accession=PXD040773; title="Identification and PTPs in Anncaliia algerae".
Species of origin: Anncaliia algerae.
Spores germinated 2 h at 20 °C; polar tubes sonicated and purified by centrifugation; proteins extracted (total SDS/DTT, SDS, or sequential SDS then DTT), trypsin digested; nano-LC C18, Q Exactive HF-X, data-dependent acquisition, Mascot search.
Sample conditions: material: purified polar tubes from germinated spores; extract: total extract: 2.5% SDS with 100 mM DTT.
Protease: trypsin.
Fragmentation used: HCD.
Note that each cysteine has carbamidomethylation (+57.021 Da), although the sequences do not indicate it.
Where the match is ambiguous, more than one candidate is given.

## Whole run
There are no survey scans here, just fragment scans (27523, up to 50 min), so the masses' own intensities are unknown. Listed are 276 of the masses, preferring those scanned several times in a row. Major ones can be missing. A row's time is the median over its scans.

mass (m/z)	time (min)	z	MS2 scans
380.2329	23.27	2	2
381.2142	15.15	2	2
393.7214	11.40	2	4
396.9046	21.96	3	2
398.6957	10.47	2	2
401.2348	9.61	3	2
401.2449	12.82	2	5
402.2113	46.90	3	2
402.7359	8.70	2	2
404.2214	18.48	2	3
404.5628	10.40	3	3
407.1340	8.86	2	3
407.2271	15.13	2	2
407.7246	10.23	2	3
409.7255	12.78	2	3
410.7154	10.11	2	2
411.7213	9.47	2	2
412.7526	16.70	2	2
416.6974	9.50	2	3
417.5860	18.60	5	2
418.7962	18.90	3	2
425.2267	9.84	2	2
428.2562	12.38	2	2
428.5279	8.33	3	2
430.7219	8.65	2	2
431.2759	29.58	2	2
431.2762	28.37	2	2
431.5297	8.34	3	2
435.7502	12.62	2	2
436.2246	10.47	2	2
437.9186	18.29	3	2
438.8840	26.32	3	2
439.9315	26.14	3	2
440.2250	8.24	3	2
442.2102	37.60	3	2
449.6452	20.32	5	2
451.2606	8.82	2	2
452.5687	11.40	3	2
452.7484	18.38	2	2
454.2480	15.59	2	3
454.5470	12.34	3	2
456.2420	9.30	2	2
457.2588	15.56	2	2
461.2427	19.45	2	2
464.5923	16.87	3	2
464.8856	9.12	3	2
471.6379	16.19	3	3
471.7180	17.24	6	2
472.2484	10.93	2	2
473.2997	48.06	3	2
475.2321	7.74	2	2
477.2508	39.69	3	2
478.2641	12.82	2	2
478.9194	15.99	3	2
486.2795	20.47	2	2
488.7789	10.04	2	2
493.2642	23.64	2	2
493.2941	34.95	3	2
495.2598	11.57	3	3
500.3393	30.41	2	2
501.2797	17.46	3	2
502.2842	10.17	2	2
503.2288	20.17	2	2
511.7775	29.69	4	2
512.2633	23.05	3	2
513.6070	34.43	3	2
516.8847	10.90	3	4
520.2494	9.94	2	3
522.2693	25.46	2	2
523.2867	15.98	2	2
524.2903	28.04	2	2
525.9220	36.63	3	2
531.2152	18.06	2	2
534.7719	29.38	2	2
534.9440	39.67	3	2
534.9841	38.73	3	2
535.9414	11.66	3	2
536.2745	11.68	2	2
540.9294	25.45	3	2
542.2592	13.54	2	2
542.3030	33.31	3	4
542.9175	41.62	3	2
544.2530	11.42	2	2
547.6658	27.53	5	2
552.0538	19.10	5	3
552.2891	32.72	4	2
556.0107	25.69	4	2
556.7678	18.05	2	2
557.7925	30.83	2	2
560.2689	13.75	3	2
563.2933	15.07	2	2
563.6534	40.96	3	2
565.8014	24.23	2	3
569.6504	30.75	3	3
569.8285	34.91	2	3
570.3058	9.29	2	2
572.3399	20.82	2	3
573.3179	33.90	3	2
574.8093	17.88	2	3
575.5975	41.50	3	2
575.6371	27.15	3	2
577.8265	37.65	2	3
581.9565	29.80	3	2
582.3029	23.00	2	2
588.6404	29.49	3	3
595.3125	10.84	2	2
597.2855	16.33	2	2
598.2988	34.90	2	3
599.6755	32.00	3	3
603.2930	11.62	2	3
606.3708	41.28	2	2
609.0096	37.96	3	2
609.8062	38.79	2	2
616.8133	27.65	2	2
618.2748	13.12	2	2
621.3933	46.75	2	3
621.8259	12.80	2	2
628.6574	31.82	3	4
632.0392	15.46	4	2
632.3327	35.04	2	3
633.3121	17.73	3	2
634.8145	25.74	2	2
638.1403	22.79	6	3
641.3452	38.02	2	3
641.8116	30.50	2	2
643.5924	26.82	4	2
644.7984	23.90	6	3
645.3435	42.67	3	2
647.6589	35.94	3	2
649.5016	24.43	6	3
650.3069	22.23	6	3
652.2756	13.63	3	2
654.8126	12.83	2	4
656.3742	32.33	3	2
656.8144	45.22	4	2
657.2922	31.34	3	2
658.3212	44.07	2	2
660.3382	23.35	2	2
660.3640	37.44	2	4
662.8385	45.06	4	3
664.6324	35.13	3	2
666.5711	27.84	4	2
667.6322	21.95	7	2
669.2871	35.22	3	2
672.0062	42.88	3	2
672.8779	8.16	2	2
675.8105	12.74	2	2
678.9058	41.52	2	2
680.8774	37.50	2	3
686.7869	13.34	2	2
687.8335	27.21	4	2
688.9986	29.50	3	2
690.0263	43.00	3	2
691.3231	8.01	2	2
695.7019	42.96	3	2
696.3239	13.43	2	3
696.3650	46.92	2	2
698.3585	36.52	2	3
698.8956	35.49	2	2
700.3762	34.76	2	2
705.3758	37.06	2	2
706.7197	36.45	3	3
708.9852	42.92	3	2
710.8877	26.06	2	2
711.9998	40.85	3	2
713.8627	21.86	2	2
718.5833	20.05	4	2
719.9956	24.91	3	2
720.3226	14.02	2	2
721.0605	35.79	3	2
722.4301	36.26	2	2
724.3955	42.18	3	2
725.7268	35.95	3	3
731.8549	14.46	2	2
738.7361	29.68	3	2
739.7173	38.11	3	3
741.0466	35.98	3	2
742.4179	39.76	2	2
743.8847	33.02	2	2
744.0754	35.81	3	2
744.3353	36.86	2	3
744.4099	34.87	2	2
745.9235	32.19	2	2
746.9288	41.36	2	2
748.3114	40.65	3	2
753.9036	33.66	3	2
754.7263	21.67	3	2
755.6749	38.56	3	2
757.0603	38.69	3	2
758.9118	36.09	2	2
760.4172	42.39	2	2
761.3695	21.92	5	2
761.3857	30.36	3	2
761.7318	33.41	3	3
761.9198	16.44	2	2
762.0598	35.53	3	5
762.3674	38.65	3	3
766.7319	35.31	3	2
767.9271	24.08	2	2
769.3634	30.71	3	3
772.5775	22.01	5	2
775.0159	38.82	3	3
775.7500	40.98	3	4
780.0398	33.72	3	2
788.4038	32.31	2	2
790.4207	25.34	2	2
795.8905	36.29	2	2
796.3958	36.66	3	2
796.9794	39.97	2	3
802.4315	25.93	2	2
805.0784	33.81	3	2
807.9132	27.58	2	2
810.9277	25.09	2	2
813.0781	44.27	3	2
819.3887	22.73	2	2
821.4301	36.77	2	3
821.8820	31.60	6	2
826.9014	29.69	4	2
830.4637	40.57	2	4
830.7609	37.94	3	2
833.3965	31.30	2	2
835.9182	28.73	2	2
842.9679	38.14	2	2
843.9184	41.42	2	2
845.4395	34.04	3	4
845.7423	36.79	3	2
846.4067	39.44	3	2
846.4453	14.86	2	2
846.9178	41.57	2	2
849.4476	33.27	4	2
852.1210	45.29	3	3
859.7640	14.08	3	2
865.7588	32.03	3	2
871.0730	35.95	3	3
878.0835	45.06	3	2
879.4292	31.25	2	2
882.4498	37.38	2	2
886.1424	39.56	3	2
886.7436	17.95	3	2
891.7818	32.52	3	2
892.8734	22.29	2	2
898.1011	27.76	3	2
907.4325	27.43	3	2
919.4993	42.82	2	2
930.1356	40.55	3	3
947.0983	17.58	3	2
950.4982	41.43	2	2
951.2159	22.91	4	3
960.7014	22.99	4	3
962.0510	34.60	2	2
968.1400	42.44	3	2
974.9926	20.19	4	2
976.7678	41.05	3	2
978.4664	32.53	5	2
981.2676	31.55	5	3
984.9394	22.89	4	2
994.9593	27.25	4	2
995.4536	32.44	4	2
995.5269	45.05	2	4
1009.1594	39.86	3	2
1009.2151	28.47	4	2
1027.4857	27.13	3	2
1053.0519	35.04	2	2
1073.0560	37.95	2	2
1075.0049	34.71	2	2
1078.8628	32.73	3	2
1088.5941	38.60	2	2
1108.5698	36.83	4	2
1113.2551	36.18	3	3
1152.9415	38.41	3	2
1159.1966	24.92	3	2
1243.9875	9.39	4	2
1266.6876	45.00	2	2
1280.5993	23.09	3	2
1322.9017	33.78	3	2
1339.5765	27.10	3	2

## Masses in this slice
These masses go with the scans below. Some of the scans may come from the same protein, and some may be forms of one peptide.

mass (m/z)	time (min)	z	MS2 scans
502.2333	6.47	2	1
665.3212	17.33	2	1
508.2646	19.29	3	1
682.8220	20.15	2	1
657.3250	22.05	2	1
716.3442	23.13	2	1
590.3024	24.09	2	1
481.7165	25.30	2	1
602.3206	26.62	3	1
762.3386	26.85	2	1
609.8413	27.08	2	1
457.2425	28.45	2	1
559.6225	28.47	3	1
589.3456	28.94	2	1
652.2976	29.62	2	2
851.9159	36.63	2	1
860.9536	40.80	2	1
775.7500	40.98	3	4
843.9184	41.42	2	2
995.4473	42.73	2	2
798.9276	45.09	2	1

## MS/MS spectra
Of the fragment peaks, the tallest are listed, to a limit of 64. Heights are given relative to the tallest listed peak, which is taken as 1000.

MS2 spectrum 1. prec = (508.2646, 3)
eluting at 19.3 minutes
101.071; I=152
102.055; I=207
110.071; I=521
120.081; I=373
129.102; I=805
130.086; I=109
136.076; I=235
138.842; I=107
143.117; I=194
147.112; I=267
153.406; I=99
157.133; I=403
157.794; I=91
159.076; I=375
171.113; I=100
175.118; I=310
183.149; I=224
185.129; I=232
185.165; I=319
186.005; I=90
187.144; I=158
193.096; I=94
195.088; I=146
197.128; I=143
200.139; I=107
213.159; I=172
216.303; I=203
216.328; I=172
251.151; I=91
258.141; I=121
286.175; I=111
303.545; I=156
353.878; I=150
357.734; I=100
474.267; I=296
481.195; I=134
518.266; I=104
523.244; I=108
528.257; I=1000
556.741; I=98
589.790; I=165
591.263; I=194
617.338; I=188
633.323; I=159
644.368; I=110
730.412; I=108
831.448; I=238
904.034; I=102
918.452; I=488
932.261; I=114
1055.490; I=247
Proposed sequence: TGVPIHGGCGIGLER
P(correct): 99%
Source protein: aspartate--tRNA ligase (H312_00724, A0A059F3N5)
Annotated peaks: y10++ 528.257; immonium H 110.071; y9 918.452; b2 159.076; y1 175.118; y4 474.267; y10 1055.490; immonium E 102.055; y12++ 633.323; b3 258.141; y6 644.368

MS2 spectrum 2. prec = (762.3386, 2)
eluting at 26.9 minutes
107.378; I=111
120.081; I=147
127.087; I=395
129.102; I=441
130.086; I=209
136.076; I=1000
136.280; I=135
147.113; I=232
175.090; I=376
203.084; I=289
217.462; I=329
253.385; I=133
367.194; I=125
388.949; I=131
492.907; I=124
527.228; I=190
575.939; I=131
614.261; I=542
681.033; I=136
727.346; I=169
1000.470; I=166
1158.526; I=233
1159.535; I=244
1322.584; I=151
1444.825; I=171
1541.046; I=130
Proposed sequence: AMYGTCLLSCGYK
P(correct): 99%
Source protein: Histidine kinase/HSP90-like ATPase domain-containing protein (H312_01324, A0A059F2Q7)
Annotated peaks: immonium Y 136.076; y5 614.261; y1-H2O 129.102; a2 175.090; b2 203.084; y10 isotope 1159.535; y10 1158.526; y1 147.113; y1-NH3 130.086; y4 527.228; y6 727.346; y8 1000.470; y3 367.194

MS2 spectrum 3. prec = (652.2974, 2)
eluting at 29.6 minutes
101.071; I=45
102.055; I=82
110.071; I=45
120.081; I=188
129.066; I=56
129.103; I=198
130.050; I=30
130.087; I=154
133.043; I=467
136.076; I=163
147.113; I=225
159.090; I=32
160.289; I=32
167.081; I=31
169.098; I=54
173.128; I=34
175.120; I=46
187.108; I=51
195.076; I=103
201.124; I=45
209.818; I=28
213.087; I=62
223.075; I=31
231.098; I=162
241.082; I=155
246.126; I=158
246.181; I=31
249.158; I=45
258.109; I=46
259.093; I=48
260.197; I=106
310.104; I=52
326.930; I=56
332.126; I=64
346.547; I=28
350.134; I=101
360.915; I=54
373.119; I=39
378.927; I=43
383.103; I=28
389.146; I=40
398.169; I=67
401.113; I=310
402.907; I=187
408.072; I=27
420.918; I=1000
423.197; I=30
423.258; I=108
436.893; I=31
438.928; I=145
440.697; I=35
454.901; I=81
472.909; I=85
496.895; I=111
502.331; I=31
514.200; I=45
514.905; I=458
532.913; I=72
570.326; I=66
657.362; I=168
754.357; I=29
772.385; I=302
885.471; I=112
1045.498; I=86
Proposed sequence: EECLDSFYLK
P(correct): 99%
Source protein: Histidine kinase/HSP90-like ATPase domain-containing protein (H312_01324, A0A059F2Q7)
Annotated peaks: immonium C(cam) 133.043; b3-H2O 401.113; y6 772.385; y1 147.113; y1-H2O 129.103; immonium F 120.081; y5 657.362; immonium Y 136.076; a2 231.098; b2-H2O 241.082; y1-NH3 130.087; y7 885.471; y3 423.258; y2 260.197; internal-DSF 350.134; y8 1045.498; a1 102.055; internal-SFY 398.169; y4 570.326; internal-DSF-H2O 332.126; b2 259.093; b4-H2O 514.200; internal-CLD 389.146

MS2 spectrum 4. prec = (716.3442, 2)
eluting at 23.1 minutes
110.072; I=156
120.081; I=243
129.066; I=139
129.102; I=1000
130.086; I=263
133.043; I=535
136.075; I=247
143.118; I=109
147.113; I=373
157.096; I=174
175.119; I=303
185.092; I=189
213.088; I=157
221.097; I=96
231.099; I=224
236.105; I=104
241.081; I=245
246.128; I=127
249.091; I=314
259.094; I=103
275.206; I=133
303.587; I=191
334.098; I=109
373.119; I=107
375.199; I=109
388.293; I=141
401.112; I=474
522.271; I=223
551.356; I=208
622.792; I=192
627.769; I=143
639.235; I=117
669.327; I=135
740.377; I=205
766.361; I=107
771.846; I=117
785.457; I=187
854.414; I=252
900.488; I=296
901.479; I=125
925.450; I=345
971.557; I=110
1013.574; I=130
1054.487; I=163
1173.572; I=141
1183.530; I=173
Relative to scan 3, this peptide measures about 128.09 Da heavier. Shared peaks include that scan's b2 and y1. Shifted by that mass: that scan's y2 to 388.293 (y3 here), y3 to 551.356 (y4 here), y5 to 785.457 (y6 here), y6 to 900.488 (y7 here), y7 to 1013.574 (y8 here).
Proposed sequence: EECLDSFYLKK
P(correct): 99%
Source protein: Histidine kinase/HSP90-like ATPase domain-containing protein (H312_01324, A0A059F2Q7)
Annotated peaks: y1-H2O 129.102; immonium C(cam) 133.043; b3-H2O 401.112; y1 147.113; y7 900.488; y1-NH3 130.086; immonium Y 136.075; b2-H2O 241.081; immonium F 120.081; a2 231.099; y4 551.356; y6 785.457; y3 388.293; y2 275.206; y8 1013.574; b2 259.094

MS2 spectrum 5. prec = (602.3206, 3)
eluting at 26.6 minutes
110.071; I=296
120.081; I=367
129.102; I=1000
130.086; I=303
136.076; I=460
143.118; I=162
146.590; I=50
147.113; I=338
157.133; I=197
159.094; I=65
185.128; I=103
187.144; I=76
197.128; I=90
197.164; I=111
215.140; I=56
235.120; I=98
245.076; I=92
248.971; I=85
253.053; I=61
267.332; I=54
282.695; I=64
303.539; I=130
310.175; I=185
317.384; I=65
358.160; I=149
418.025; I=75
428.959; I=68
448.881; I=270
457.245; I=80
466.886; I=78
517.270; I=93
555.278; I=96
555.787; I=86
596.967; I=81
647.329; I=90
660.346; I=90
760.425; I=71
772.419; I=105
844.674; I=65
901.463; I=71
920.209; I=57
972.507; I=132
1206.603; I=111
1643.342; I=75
Proposed sequence: KIEDIPHAELTTFYK
P(correct): 99%
Source protein: Histidine kinase/HSP90-like ATPase domain-containing protein (H312_01324, A0A059F2Q7)
Annotated peaks: y1-H2O 129.102; immonium Y 136.076; immonium F 120.081; y1 147.113; y1-NH3 130.086; immonium H 110.071; y2 310.175; internal-IED 358.160; y8 972.507; y10 1206.603; y6 772.419; b4-NH3++ 235.120; y9++ 555.278; b9++ 517.270; internal-ED 245.076; y11++ 660.346; internal-LT-H2O 197.128; y3 457.245; internal-LT-CO 187.144; y7 901.463; internal-LT 215.140

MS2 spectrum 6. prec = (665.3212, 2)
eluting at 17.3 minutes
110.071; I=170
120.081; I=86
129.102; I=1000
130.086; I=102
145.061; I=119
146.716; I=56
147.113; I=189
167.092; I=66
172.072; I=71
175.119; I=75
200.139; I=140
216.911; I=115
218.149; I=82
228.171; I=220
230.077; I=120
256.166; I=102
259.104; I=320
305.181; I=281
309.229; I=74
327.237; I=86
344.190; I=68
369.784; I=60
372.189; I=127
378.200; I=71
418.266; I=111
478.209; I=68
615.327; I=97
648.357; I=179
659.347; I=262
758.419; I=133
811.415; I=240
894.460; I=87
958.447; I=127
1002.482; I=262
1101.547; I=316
Proposed sequence: SGNLM[Oxidation]YTEISAK
P(correct): 99%
Source protein: GTP-binding nuclear protein (H312_02708, A0A059EYU8)
Annotated peaks: y1-H2O 129.102; b3 259.104; y3 305.181; y7 811.415; y1 147.113; y6 648.357; y2-H2O 200.139; y8 958.447; b4 372.189; b2 145.061; y4 418.266; y1-NH3 130.086; y8-CH4SO 894.460; y2 218.149; a4 344.190
Looks chimeric with: VKVDEVGGEALGR, 2+, precursor 664.86. Ions: y1 175.119; b2 228.171; b3 327.237; y7 659.347; y8 758.419; y10 1002.482; y11 1101.547

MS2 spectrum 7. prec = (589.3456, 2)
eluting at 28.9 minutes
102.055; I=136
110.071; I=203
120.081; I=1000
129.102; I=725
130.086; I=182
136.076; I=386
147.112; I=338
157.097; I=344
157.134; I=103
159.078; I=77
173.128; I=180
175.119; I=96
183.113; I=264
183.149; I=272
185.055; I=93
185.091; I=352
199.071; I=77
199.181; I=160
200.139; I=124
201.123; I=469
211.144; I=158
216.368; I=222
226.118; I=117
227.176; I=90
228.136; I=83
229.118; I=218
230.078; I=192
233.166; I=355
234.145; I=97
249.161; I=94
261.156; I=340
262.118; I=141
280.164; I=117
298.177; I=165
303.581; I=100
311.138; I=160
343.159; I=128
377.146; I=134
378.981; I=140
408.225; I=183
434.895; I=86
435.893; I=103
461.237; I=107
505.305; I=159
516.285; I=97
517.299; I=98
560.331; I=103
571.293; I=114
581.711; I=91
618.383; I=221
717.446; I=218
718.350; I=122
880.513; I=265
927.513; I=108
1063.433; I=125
Proposed sequence: SPIYVITGLSK
P(correct): 99%
Source protein: Histidine kinase/HSP90-like ATPase domain-containing protein (H312_01324, A0A059F2Q7)
Annotated peaks: y1-H2O 129.102; immonium Y 136.076; b2 185.091; a2 157.097; y1 147.112; y8 880.513; y6 618.383; y7 717.446; y1-NH3 130.086; b3 298.177; y5 505.305; b3-H2O 280.164; b4 461.237; y2 234.145

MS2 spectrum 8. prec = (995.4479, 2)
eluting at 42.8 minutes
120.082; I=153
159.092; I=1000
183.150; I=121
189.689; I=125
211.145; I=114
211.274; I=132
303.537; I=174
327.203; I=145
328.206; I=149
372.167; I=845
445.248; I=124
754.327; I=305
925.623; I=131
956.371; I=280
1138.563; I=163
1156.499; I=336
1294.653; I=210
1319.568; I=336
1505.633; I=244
Proposed sequence: NAWLWYSLSDFCNTGR
P(correct): 90%
Source protein: RanBD1 domain-containing protein (H312_00716, A0A059F3Y5)
Annotated peaks: immonium W 159.092; b3 372.167; y11 1319.568; y10 1156.499; y6 754.327; y8 956.371; y12 1505.633; immonium F 120.082

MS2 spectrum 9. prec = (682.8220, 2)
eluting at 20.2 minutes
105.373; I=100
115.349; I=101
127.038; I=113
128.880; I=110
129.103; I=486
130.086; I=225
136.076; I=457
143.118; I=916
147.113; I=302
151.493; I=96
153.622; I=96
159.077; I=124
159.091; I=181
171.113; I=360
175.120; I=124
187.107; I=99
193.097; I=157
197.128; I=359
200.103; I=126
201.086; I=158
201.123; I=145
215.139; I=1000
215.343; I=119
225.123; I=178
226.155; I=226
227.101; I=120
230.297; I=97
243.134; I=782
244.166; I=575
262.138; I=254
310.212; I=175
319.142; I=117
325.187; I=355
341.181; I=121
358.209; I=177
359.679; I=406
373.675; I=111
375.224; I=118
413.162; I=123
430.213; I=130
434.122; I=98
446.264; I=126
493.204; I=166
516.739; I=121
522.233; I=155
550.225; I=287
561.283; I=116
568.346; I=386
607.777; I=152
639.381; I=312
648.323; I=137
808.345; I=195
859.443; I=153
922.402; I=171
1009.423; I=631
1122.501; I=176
Proposed sequence: ELISNCSDALDK
P(correct): 99%
Source protein: Histidine kinase/HSP90-like ATPase domain-containing protein (H312_01324, A0A059F2Q7)
Annotated peaks: a2 215.139; b2 243.134; y9 1009.423; y1-H2O 129.103; y1 147.113; y2 262.138; y1-NH3 130.086; y7 808.345; b2-H2O 225.123; y10 1122.501; y8 922.402; y6 648.323; y4 446.264; y3 375.224; y5 561.283

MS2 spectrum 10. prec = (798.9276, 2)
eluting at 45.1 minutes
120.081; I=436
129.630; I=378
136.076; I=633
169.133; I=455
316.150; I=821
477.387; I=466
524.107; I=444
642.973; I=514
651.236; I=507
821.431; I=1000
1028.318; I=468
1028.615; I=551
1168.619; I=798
Proposed sequence: SDLISFLGSIATSGTK
P(correct): 60%
Alternatives: none of these 40%
Source protein: Histidine kinase/HSP90-like ATPase domain-containing protein (H312_01324, A0A059F2Q7), if the peptide is right
Annotated peaks: y9 821.431; b3 316.150; y12 1168.619; immonium F 120.081

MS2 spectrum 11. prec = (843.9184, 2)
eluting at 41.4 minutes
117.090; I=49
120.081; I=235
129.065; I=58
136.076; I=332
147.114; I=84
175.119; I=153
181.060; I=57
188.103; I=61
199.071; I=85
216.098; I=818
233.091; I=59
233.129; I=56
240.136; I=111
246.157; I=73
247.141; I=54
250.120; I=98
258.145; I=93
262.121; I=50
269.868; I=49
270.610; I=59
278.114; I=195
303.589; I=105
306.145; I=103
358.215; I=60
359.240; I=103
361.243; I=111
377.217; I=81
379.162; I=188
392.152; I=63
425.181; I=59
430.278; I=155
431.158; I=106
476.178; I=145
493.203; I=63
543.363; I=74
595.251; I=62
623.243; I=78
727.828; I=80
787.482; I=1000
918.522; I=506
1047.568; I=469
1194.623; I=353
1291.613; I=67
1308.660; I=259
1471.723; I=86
Proposed sequence: TNYNFEMPFLALAR
P(correct): 99%
Source protein: GTP-binding nuclear protein (H312_02708, A0A059EYU8)
Annotated peaks: y7 787.482; b2 216.098; y8 918.522; y9 1047.568; y10 1194.623; immonium Y 136.076; y11 1308.660; immonium F 120.081; internal-NY 278.114; b3 379.162; y4 430.278; y1 175.119; b4-NH3 476.178; y3 359.240; internal-NY-CO 250.120; y12 1471.723; b2-NH3 199.071; b5-NH3 623.243; y5 543.363; y2 246.157; b4 493.203; a2 188.103; internal-PFL 358.215; internal-YNF 425.181; internal-NF 262.121

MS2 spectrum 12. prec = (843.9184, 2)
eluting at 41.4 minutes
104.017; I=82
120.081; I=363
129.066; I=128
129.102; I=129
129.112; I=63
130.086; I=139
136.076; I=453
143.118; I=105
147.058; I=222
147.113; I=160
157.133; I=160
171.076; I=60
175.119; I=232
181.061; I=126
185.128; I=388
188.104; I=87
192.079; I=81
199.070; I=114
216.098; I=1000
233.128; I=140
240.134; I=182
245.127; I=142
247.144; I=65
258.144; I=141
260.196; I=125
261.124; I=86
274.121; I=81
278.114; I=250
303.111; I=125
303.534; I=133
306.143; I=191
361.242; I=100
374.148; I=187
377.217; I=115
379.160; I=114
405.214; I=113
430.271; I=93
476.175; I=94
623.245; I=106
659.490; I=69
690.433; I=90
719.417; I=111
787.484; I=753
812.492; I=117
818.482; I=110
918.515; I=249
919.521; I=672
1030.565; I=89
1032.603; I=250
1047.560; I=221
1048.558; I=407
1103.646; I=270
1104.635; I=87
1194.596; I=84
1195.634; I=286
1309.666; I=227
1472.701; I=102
The same precursor as scan 11 and at about the same time. Shared peaks include that scan's b2, b3, y1, y4, y7, y8 and y9.
Proposed sequence: TNYNFEMPFLALAR
P(correct): 99%
Source protein: GTP-binding nuclear protein (H312_02708, A0A059EYU8)
Annotated peaks: b2 216.098; y7 787.484; immonium Y 136.076; immonium F 120.081; y8 918.515; y1 175.119; y9 1047.560; b2-NH3 199.070; b3 379.160; b5-NH3 623.245; b4-NH3 476.175; y4 430.271; y6 690.433; a2 188.104; immonium R 129.112

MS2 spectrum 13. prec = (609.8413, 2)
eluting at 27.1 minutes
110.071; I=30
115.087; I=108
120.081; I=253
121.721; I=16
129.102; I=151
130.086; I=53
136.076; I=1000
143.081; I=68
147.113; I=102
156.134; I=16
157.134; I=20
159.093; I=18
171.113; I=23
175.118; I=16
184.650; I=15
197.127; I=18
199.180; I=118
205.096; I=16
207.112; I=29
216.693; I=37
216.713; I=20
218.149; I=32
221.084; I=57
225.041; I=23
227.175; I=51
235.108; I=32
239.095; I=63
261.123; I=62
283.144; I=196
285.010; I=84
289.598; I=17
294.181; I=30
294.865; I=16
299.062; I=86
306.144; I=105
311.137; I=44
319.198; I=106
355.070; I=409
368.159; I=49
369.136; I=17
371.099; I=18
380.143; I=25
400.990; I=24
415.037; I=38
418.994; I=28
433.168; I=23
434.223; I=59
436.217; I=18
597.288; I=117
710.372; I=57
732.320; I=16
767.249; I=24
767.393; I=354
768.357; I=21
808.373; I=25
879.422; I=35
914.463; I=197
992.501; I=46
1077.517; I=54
Proposed sequence: LIIADSGIGMTK
P(correct): 90%
Source protein: Histidine kinase/HSP90-like ATPase domain-containing protein (H312_01324, A0A059F2Q7)
Annotated peaks: y1-H2O 129.102; a2 199.180; y1 147.113; y1-NH3 130.086; b2 227.175; y10 992.501; y9 879.422; y8 808.373; y4 436.217
Looks chimeric with: AAYFGIYDTAK, 2+, precursor 610.30. Ions: b2 143.081; y2 218.149; b3 306.144; y3 319.198; y4 434.223; y5 597.288; y6 710.372; y7 767.393; y8 914.463; y9 1077.517

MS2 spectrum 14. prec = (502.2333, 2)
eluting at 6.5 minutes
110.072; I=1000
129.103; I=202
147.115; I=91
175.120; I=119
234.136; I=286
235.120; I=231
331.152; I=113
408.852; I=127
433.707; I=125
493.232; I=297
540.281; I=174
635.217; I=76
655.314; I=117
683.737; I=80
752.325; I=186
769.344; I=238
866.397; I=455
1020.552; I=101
Proposed sequence: HPNDTTYR
P(correct): 95%
Source protein: Histidine kinase/HSP90-like ATPase domain-containing protein (H312_01324, A0A059F2Q7)
Annotated peaks: immonium H 110.072; y7 866.397; p-H2O++ 493.232; y6 769.344; b2 235.120; y6-NH3 752.325; y4 540.281; y7++ 433.707; y1 175.120; y5 655.314; b3-H2O 331.152

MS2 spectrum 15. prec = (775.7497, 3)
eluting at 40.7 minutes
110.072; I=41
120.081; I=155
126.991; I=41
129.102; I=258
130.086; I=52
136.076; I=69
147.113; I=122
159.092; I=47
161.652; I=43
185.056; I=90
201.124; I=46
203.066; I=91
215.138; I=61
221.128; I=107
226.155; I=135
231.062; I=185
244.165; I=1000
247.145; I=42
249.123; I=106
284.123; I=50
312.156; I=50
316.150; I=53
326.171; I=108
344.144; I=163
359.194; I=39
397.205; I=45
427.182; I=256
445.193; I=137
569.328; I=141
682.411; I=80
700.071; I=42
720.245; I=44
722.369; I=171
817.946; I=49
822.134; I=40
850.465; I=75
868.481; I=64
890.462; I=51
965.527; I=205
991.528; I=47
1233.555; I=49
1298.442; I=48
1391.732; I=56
Proposed sequence: DDLTFVSNLNLKPADLPIDPK
P(correct): 99%
Source protein: GTP-binding nuclear protein (H312_02708, A0A059EYU8)
Annotated peaks: y2 244.165; y1-H2O 129.102; b4-H2O 427.182; y9 965.527; b2 231.062; b3 344.144; immonium F 120.081; y5 569.328; b4 445.193; y2-H2O 226.155; y1 147.113; internal-DLP 326.171; internal-TF-CO 221.128; internal-TF 249.123; a2 203.066; y6 682.411; y8-H2O 850.465; y8 868.481; internal-LT 215.138; a3 316.150; y1-NH3 130.086; internal-PAD 284.123; internal-PADL 397.205; internal-FV 247.145; y3 359.194

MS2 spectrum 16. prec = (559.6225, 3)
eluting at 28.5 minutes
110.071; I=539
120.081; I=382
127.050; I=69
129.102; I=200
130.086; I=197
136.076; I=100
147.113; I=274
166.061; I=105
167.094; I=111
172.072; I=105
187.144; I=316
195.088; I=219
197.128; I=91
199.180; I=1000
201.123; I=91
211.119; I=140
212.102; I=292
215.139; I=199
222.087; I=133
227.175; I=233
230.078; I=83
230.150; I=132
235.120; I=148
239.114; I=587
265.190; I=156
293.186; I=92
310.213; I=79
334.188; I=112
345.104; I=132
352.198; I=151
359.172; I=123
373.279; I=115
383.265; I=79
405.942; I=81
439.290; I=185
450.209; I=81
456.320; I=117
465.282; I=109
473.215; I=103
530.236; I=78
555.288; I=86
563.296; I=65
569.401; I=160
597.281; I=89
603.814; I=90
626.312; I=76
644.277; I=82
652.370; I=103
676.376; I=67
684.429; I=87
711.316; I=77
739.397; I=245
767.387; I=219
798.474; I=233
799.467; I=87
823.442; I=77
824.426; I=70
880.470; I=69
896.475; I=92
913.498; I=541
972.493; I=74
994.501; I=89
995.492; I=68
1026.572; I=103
Compared with scan 5, the neutral mass is about 128.09 Da lighter. The peaks in common include that scan's y1, y8 and y9++.
Proposed sequence: IEDIPHAELTTFYK
P(correct): 90%
Source protein: Histidine kinase/HSP90-like ATPase domain-containing protein (H312_01324, A0A059F2Q7)
Annotated peaks: immonium H 110.071; immonium F 120.081; y1 147.113; y1-H2O 129.102; a2 215.139; y1-NH3 130.086; immonium Y 136.076; y10++ 603.814; y9++ 555.288; y8 972.493

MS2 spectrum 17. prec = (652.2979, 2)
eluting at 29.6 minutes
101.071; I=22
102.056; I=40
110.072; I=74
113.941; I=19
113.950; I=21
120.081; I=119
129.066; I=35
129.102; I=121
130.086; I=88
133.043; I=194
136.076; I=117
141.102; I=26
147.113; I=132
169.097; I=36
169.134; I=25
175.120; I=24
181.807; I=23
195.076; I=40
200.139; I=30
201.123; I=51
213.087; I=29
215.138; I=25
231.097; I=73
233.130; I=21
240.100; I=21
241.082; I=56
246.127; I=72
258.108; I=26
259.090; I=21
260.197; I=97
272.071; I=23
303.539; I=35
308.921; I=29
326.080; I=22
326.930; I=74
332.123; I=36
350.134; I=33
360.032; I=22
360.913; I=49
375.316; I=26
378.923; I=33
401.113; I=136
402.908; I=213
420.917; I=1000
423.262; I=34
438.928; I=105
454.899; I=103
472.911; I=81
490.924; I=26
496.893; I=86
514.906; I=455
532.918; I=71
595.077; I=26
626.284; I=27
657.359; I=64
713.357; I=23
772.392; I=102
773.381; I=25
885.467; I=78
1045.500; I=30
Same precursor as scan 3 and at about the same time. Shared peaks include that scan's b2, y1, y2, y3, y5, y6, y7 and y8.
Proposed sequence: EECLDSFYLK
P(correct): 99%
Source protein: Histidine kinase/HSP90-like ATPase domain-containing protein (H312_01324, A0A059F2Q7)
Annotated peaks: immonium C(cam) 133.043; b3-H2O 401.113; y1 147.113; y1-H2O 129.102; immonium F 120.081; immonium Y 136.076; y6 772.392; y2 260.197; y1-NH3 130.086; y7 885.467; a2 231.097; y5 657.359; b2-H2O 241.082; a1 102.056; internal-DSF-H2O 332.123; y3 423.262; internal-DSF 350.134; y8 1045.500; b2 259.090

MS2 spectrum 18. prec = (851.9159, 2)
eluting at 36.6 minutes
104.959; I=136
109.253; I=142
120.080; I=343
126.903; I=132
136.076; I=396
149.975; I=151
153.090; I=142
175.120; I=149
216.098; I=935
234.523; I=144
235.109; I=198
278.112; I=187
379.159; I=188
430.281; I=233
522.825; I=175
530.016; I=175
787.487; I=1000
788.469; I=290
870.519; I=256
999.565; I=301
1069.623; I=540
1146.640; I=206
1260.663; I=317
Compared with scan 11, the neutral mass is about 15.99 Da heavier. Shared peaks include scan 11's b2, b3, y1, y4 and y7.
Proposed sequence: TNYNFEM[Oxidation]PFLALAR
P(correct): 90%
Source protein: GTP-binding nuclear protein (H312_02708, A0A059EYU8)
Annotated peaks: y7 787.487; b2 216.098; immonium Y 136.076; immonium F 120.080; y9-CH4SO 999.565; y8-CH4SO 870.519; y4 430.281; y10-CH4SO 1146.640; b3 379.159; y1 175.120

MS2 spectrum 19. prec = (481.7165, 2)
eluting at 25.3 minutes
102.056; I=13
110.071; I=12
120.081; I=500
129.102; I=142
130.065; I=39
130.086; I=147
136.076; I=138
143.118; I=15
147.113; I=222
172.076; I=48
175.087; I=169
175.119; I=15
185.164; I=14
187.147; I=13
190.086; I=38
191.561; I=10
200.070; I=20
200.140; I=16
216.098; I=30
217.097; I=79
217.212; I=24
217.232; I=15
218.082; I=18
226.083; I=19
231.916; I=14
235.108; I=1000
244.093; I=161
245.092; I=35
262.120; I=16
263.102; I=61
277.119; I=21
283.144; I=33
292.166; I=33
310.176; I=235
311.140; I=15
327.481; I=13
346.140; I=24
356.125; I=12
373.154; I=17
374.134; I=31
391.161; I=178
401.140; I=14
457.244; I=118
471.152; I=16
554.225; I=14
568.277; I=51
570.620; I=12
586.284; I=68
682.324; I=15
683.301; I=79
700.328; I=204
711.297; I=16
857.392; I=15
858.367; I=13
Proposed sequence: DFNEFYK
P(correct): 90%
Source protein: Histidine kinase/HSP90-like ATPase domain-containing protein (H312_01324, A0A059F2Q7)
Annotated peaks: a2 235.108; immonium F 120.081; y2 310.176; y1 147.113; y5 700.328; internal-FNE 391.161; internal-NE 244.093; y1-NH3 130.086; y1-H2O 129.102; immonium Y 136.076; y3 457.244; y5-NH3 683.301; y4 586.284; b2 263.102; y4-H2O 568.277; b2-H2O 245.092; internal-FY-CO 283.144; y2-H2O 292.166; internal-NE-CO 216.098; internal-EF 277.119; internal-NE-H2O 226.083; internal-FN 262.120; y5-H2O 682.324; internal-FY 311.140; internal-NEFY 554.225; immonium E 102.056

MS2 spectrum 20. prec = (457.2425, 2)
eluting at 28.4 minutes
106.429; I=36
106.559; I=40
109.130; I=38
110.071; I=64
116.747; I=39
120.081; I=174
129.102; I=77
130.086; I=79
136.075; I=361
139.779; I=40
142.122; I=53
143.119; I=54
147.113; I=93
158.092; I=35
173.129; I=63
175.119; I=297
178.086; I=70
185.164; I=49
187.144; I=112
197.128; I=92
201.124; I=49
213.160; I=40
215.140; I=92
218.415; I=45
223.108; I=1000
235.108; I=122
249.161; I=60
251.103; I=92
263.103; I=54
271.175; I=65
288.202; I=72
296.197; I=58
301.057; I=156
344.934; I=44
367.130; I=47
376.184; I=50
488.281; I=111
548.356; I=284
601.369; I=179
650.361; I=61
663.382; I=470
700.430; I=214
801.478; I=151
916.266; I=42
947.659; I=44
Proposed sequence: SYDFILR
P(correct): 85%
Alternatives: none of these 15%
Source protein: aspartate--tRNA ligase (H312_00724, A0A059F3N5)
Annotated peaks: a2 223.108; y5 663.382; immonium Y 136.075; y1 175.119; y4 548.356; immonium F 120.081; internal-DF-CO 235.108; b2 251.103; y2 288.202; y2-NH3 271.175; internal-DF 263.103; internal-DFI 376.184; y1-NH3 158.092
Looks chimeric with: ITVLEALR, 2+, precursor 457.79. Ions: b2 215.140; y4 488.281; y5 601.369; y6 700.430; y7 801.478

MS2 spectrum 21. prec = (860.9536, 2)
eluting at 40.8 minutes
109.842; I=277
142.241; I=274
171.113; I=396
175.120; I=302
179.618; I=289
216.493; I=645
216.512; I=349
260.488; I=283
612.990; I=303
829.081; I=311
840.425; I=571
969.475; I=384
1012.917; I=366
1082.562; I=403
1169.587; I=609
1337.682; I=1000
Proposed sequence: VGINPASLEGYLNAFR
P(correct): 90%
Source protein: aspartate--tRNA ligase (H312_00724, A0A059F3N5)
Annotated peaks: y12 1337.682; y10 1169.587; y7 840.425; y9 1082.562; internal-GI 171.113; y8 969.475; y1 175.120

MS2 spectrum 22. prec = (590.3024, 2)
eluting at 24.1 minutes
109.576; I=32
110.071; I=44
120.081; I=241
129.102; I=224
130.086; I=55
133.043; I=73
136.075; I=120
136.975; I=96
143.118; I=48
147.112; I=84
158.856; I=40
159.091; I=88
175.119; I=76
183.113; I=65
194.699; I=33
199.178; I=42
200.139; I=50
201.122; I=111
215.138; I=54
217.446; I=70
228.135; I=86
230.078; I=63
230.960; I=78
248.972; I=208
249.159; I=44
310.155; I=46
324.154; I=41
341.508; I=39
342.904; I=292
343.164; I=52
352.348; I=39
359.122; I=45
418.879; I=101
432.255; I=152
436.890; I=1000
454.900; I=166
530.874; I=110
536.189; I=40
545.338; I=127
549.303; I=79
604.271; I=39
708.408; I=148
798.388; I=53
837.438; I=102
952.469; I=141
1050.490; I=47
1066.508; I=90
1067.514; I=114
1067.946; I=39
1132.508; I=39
Proposed sequence: INDEYISLGR
P(correct): 99%
Source protein: PFU domain-containing protein (H312_00025, A0A059F5I1)
Annotated peaks: y4 432.255; y6 708.408; y8 952.469; y5 545.338; immonium Y 136.075; y9 isotope 1067.514; y7 837.438; y9 1066.508; b2 228.135; y1 175.119; b3 343.164; a2 200.139

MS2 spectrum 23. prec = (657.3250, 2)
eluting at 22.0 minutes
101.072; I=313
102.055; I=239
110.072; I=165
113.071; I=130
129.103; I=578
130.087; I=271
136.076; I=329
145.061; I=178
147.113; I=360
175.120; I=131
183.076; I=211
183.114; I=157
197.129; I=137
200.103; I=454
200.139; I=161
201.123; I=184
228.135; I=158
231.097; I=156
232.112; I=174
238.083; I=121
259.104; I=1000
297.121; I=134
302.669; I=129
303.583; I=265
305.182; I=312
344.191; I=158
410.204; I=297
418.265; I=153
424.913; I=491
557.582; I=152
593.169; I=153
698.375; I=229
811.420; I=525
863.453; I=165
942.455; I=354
Relative to scan 6, the neutral mass is about 15.99 Da lighter. Recurring here: that scan's b2, b3, y1, y3, y4 and y7. Shifted by that mass: scan 6's y8 to 942.455.
Proposed sequence: SGNLMYTEISAK
P(correct): 99%
Source protein: GTP-binding nuclear protein (H312_02708, A0A059EYU8)
Annotated peaks: b3 259.104; y1-H2O 129.103; y7 811.420; y1 147.113; y8 942.455; immonium Y 136.076; y3 305.182; y1-NH3 130.087; immonium E 102.055; y2-NH3 201.123; b2 145.061; y2-H2O 200.139; internal-NL 228.135; internal-TE 231.097; y4 418.265

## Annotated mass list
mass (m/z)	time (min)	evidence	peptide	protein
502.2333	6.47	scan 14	HPNDTTYR	Histidine kinase/HSP90-like ATPase domain-containing protein (A0A059F2Q7)
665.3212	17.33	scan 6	SGNLM[Oxidation]YTEISAK	GTP-binding nuclear protein (A0A059EYU8)
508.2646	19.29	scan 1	TGVPIHGGCGIGLER	aspartate--tRNA ligase (A0A059F3N5)
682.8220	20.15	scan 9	ELISNCSDALDK	Histidine kinase/HSP90-like ATPase domain-containing protein (A0A059F2Q7)
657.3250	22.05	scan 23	SGNLMYTEISAK	GTP-binding nuclear protein (A0A059EYU8)
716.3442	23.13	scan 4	EECLDSFYLKK	Histidine kinase/HSP90-like ATPase domain-containing protein (A0A059F2Q7)
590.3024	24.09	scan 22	INDEYISLGR	PFU domain-containing protein (A0A059F5I1)
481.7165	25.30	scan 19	DFNEFYK	Histidine kinase/HSP90-like ATPase domain-containing protein (A0A059F2Q7)
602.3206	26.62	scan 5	KIEDIPHAELTTFYK	Histidine kinase/HSP90-like ATPase domain-containing protein (A0A059F2Q7)
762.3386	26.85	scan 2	AMYGTCLLSCGYK	Histidine kinase/HSP90-like ATPase domain-containing protein (A0A059F2Q7)
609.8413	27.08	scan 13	LIIADSGIGMTK	Histidine kinase/HSP90-like ATPase domain-containing protein (A0A059F2Q7)
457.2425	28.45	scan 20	SYDFILR	aspartate--tRNA ligase (A0A059F3N5)
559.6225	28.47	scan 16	IEDIPHAELTTFYK	Histidine kinase/HSP90-like ATPase domain-containing protein (A0A059F2Q7)
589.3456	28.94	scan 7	SPIYVITGLSK	Histidine kinase/HSP90-like ATPase domain-containing protein (A0A059F2Q7)
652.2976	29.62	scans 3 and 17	EECLDSFYLK	Histidine kinase/HSP90-like ATPase domain-containing protein (A0A059F2Q7)
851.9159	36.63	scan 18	TNYNFEM[Oxidation]PFLALAR	GTP-binding nuclear protein (A0A059EYU8)
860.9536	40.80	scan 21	VGINPASLEGYLNAFR	aspartate--tRNA ligase (A0A059F3N5)
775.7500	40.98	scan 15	DDLTFVSNLNLKPADLPIDPK	GTP-binding nuclear protein (A0A059EYU8)
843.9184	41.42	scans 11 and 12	TNYNFEMPFLALAR	GTP-binding nuclear protein (A0A059EYU8)
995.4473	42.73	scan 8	NAWLWYSLSDFCNTGR	RanBD1 domain-containing protein (A0A059F3Y5)
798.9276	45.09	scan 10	SDLISFLGSIATSGTK (uncertain)	Histidine kinase/HSP90-like ATPase domain-containing protein (A0A059F2Q7), if the peptide is right

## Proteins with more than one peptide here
- Scans 1, 20 and 21: 3 peptides of aspartate--tRNA ligase (H312_00724, A0A059F3N5). These scans cover residues 44-50 and 74-104 of its 130 residues.
- Scans 2, 3, 4, 5, 7, 9, 13, 14, 16, 17 and 19: 10 peptides of Histidine kinase/HSP90-like ATPase domain-containing protein (H312_01324, A0A059F2Q7). These scans cover residues 33-44, 72-83, 136-143, 271-285, 399-405, 476-497 and 630-642 of its 666 residues. Scan 10 may belong here too.
- Scans 6, 11, 12, 15, 18 and 23: 3 peptides of GTP-binding nuclear protein (H312_02708, A0A059EYU8). These scans cover residues 143-168 and 174-194 of its 222 residues.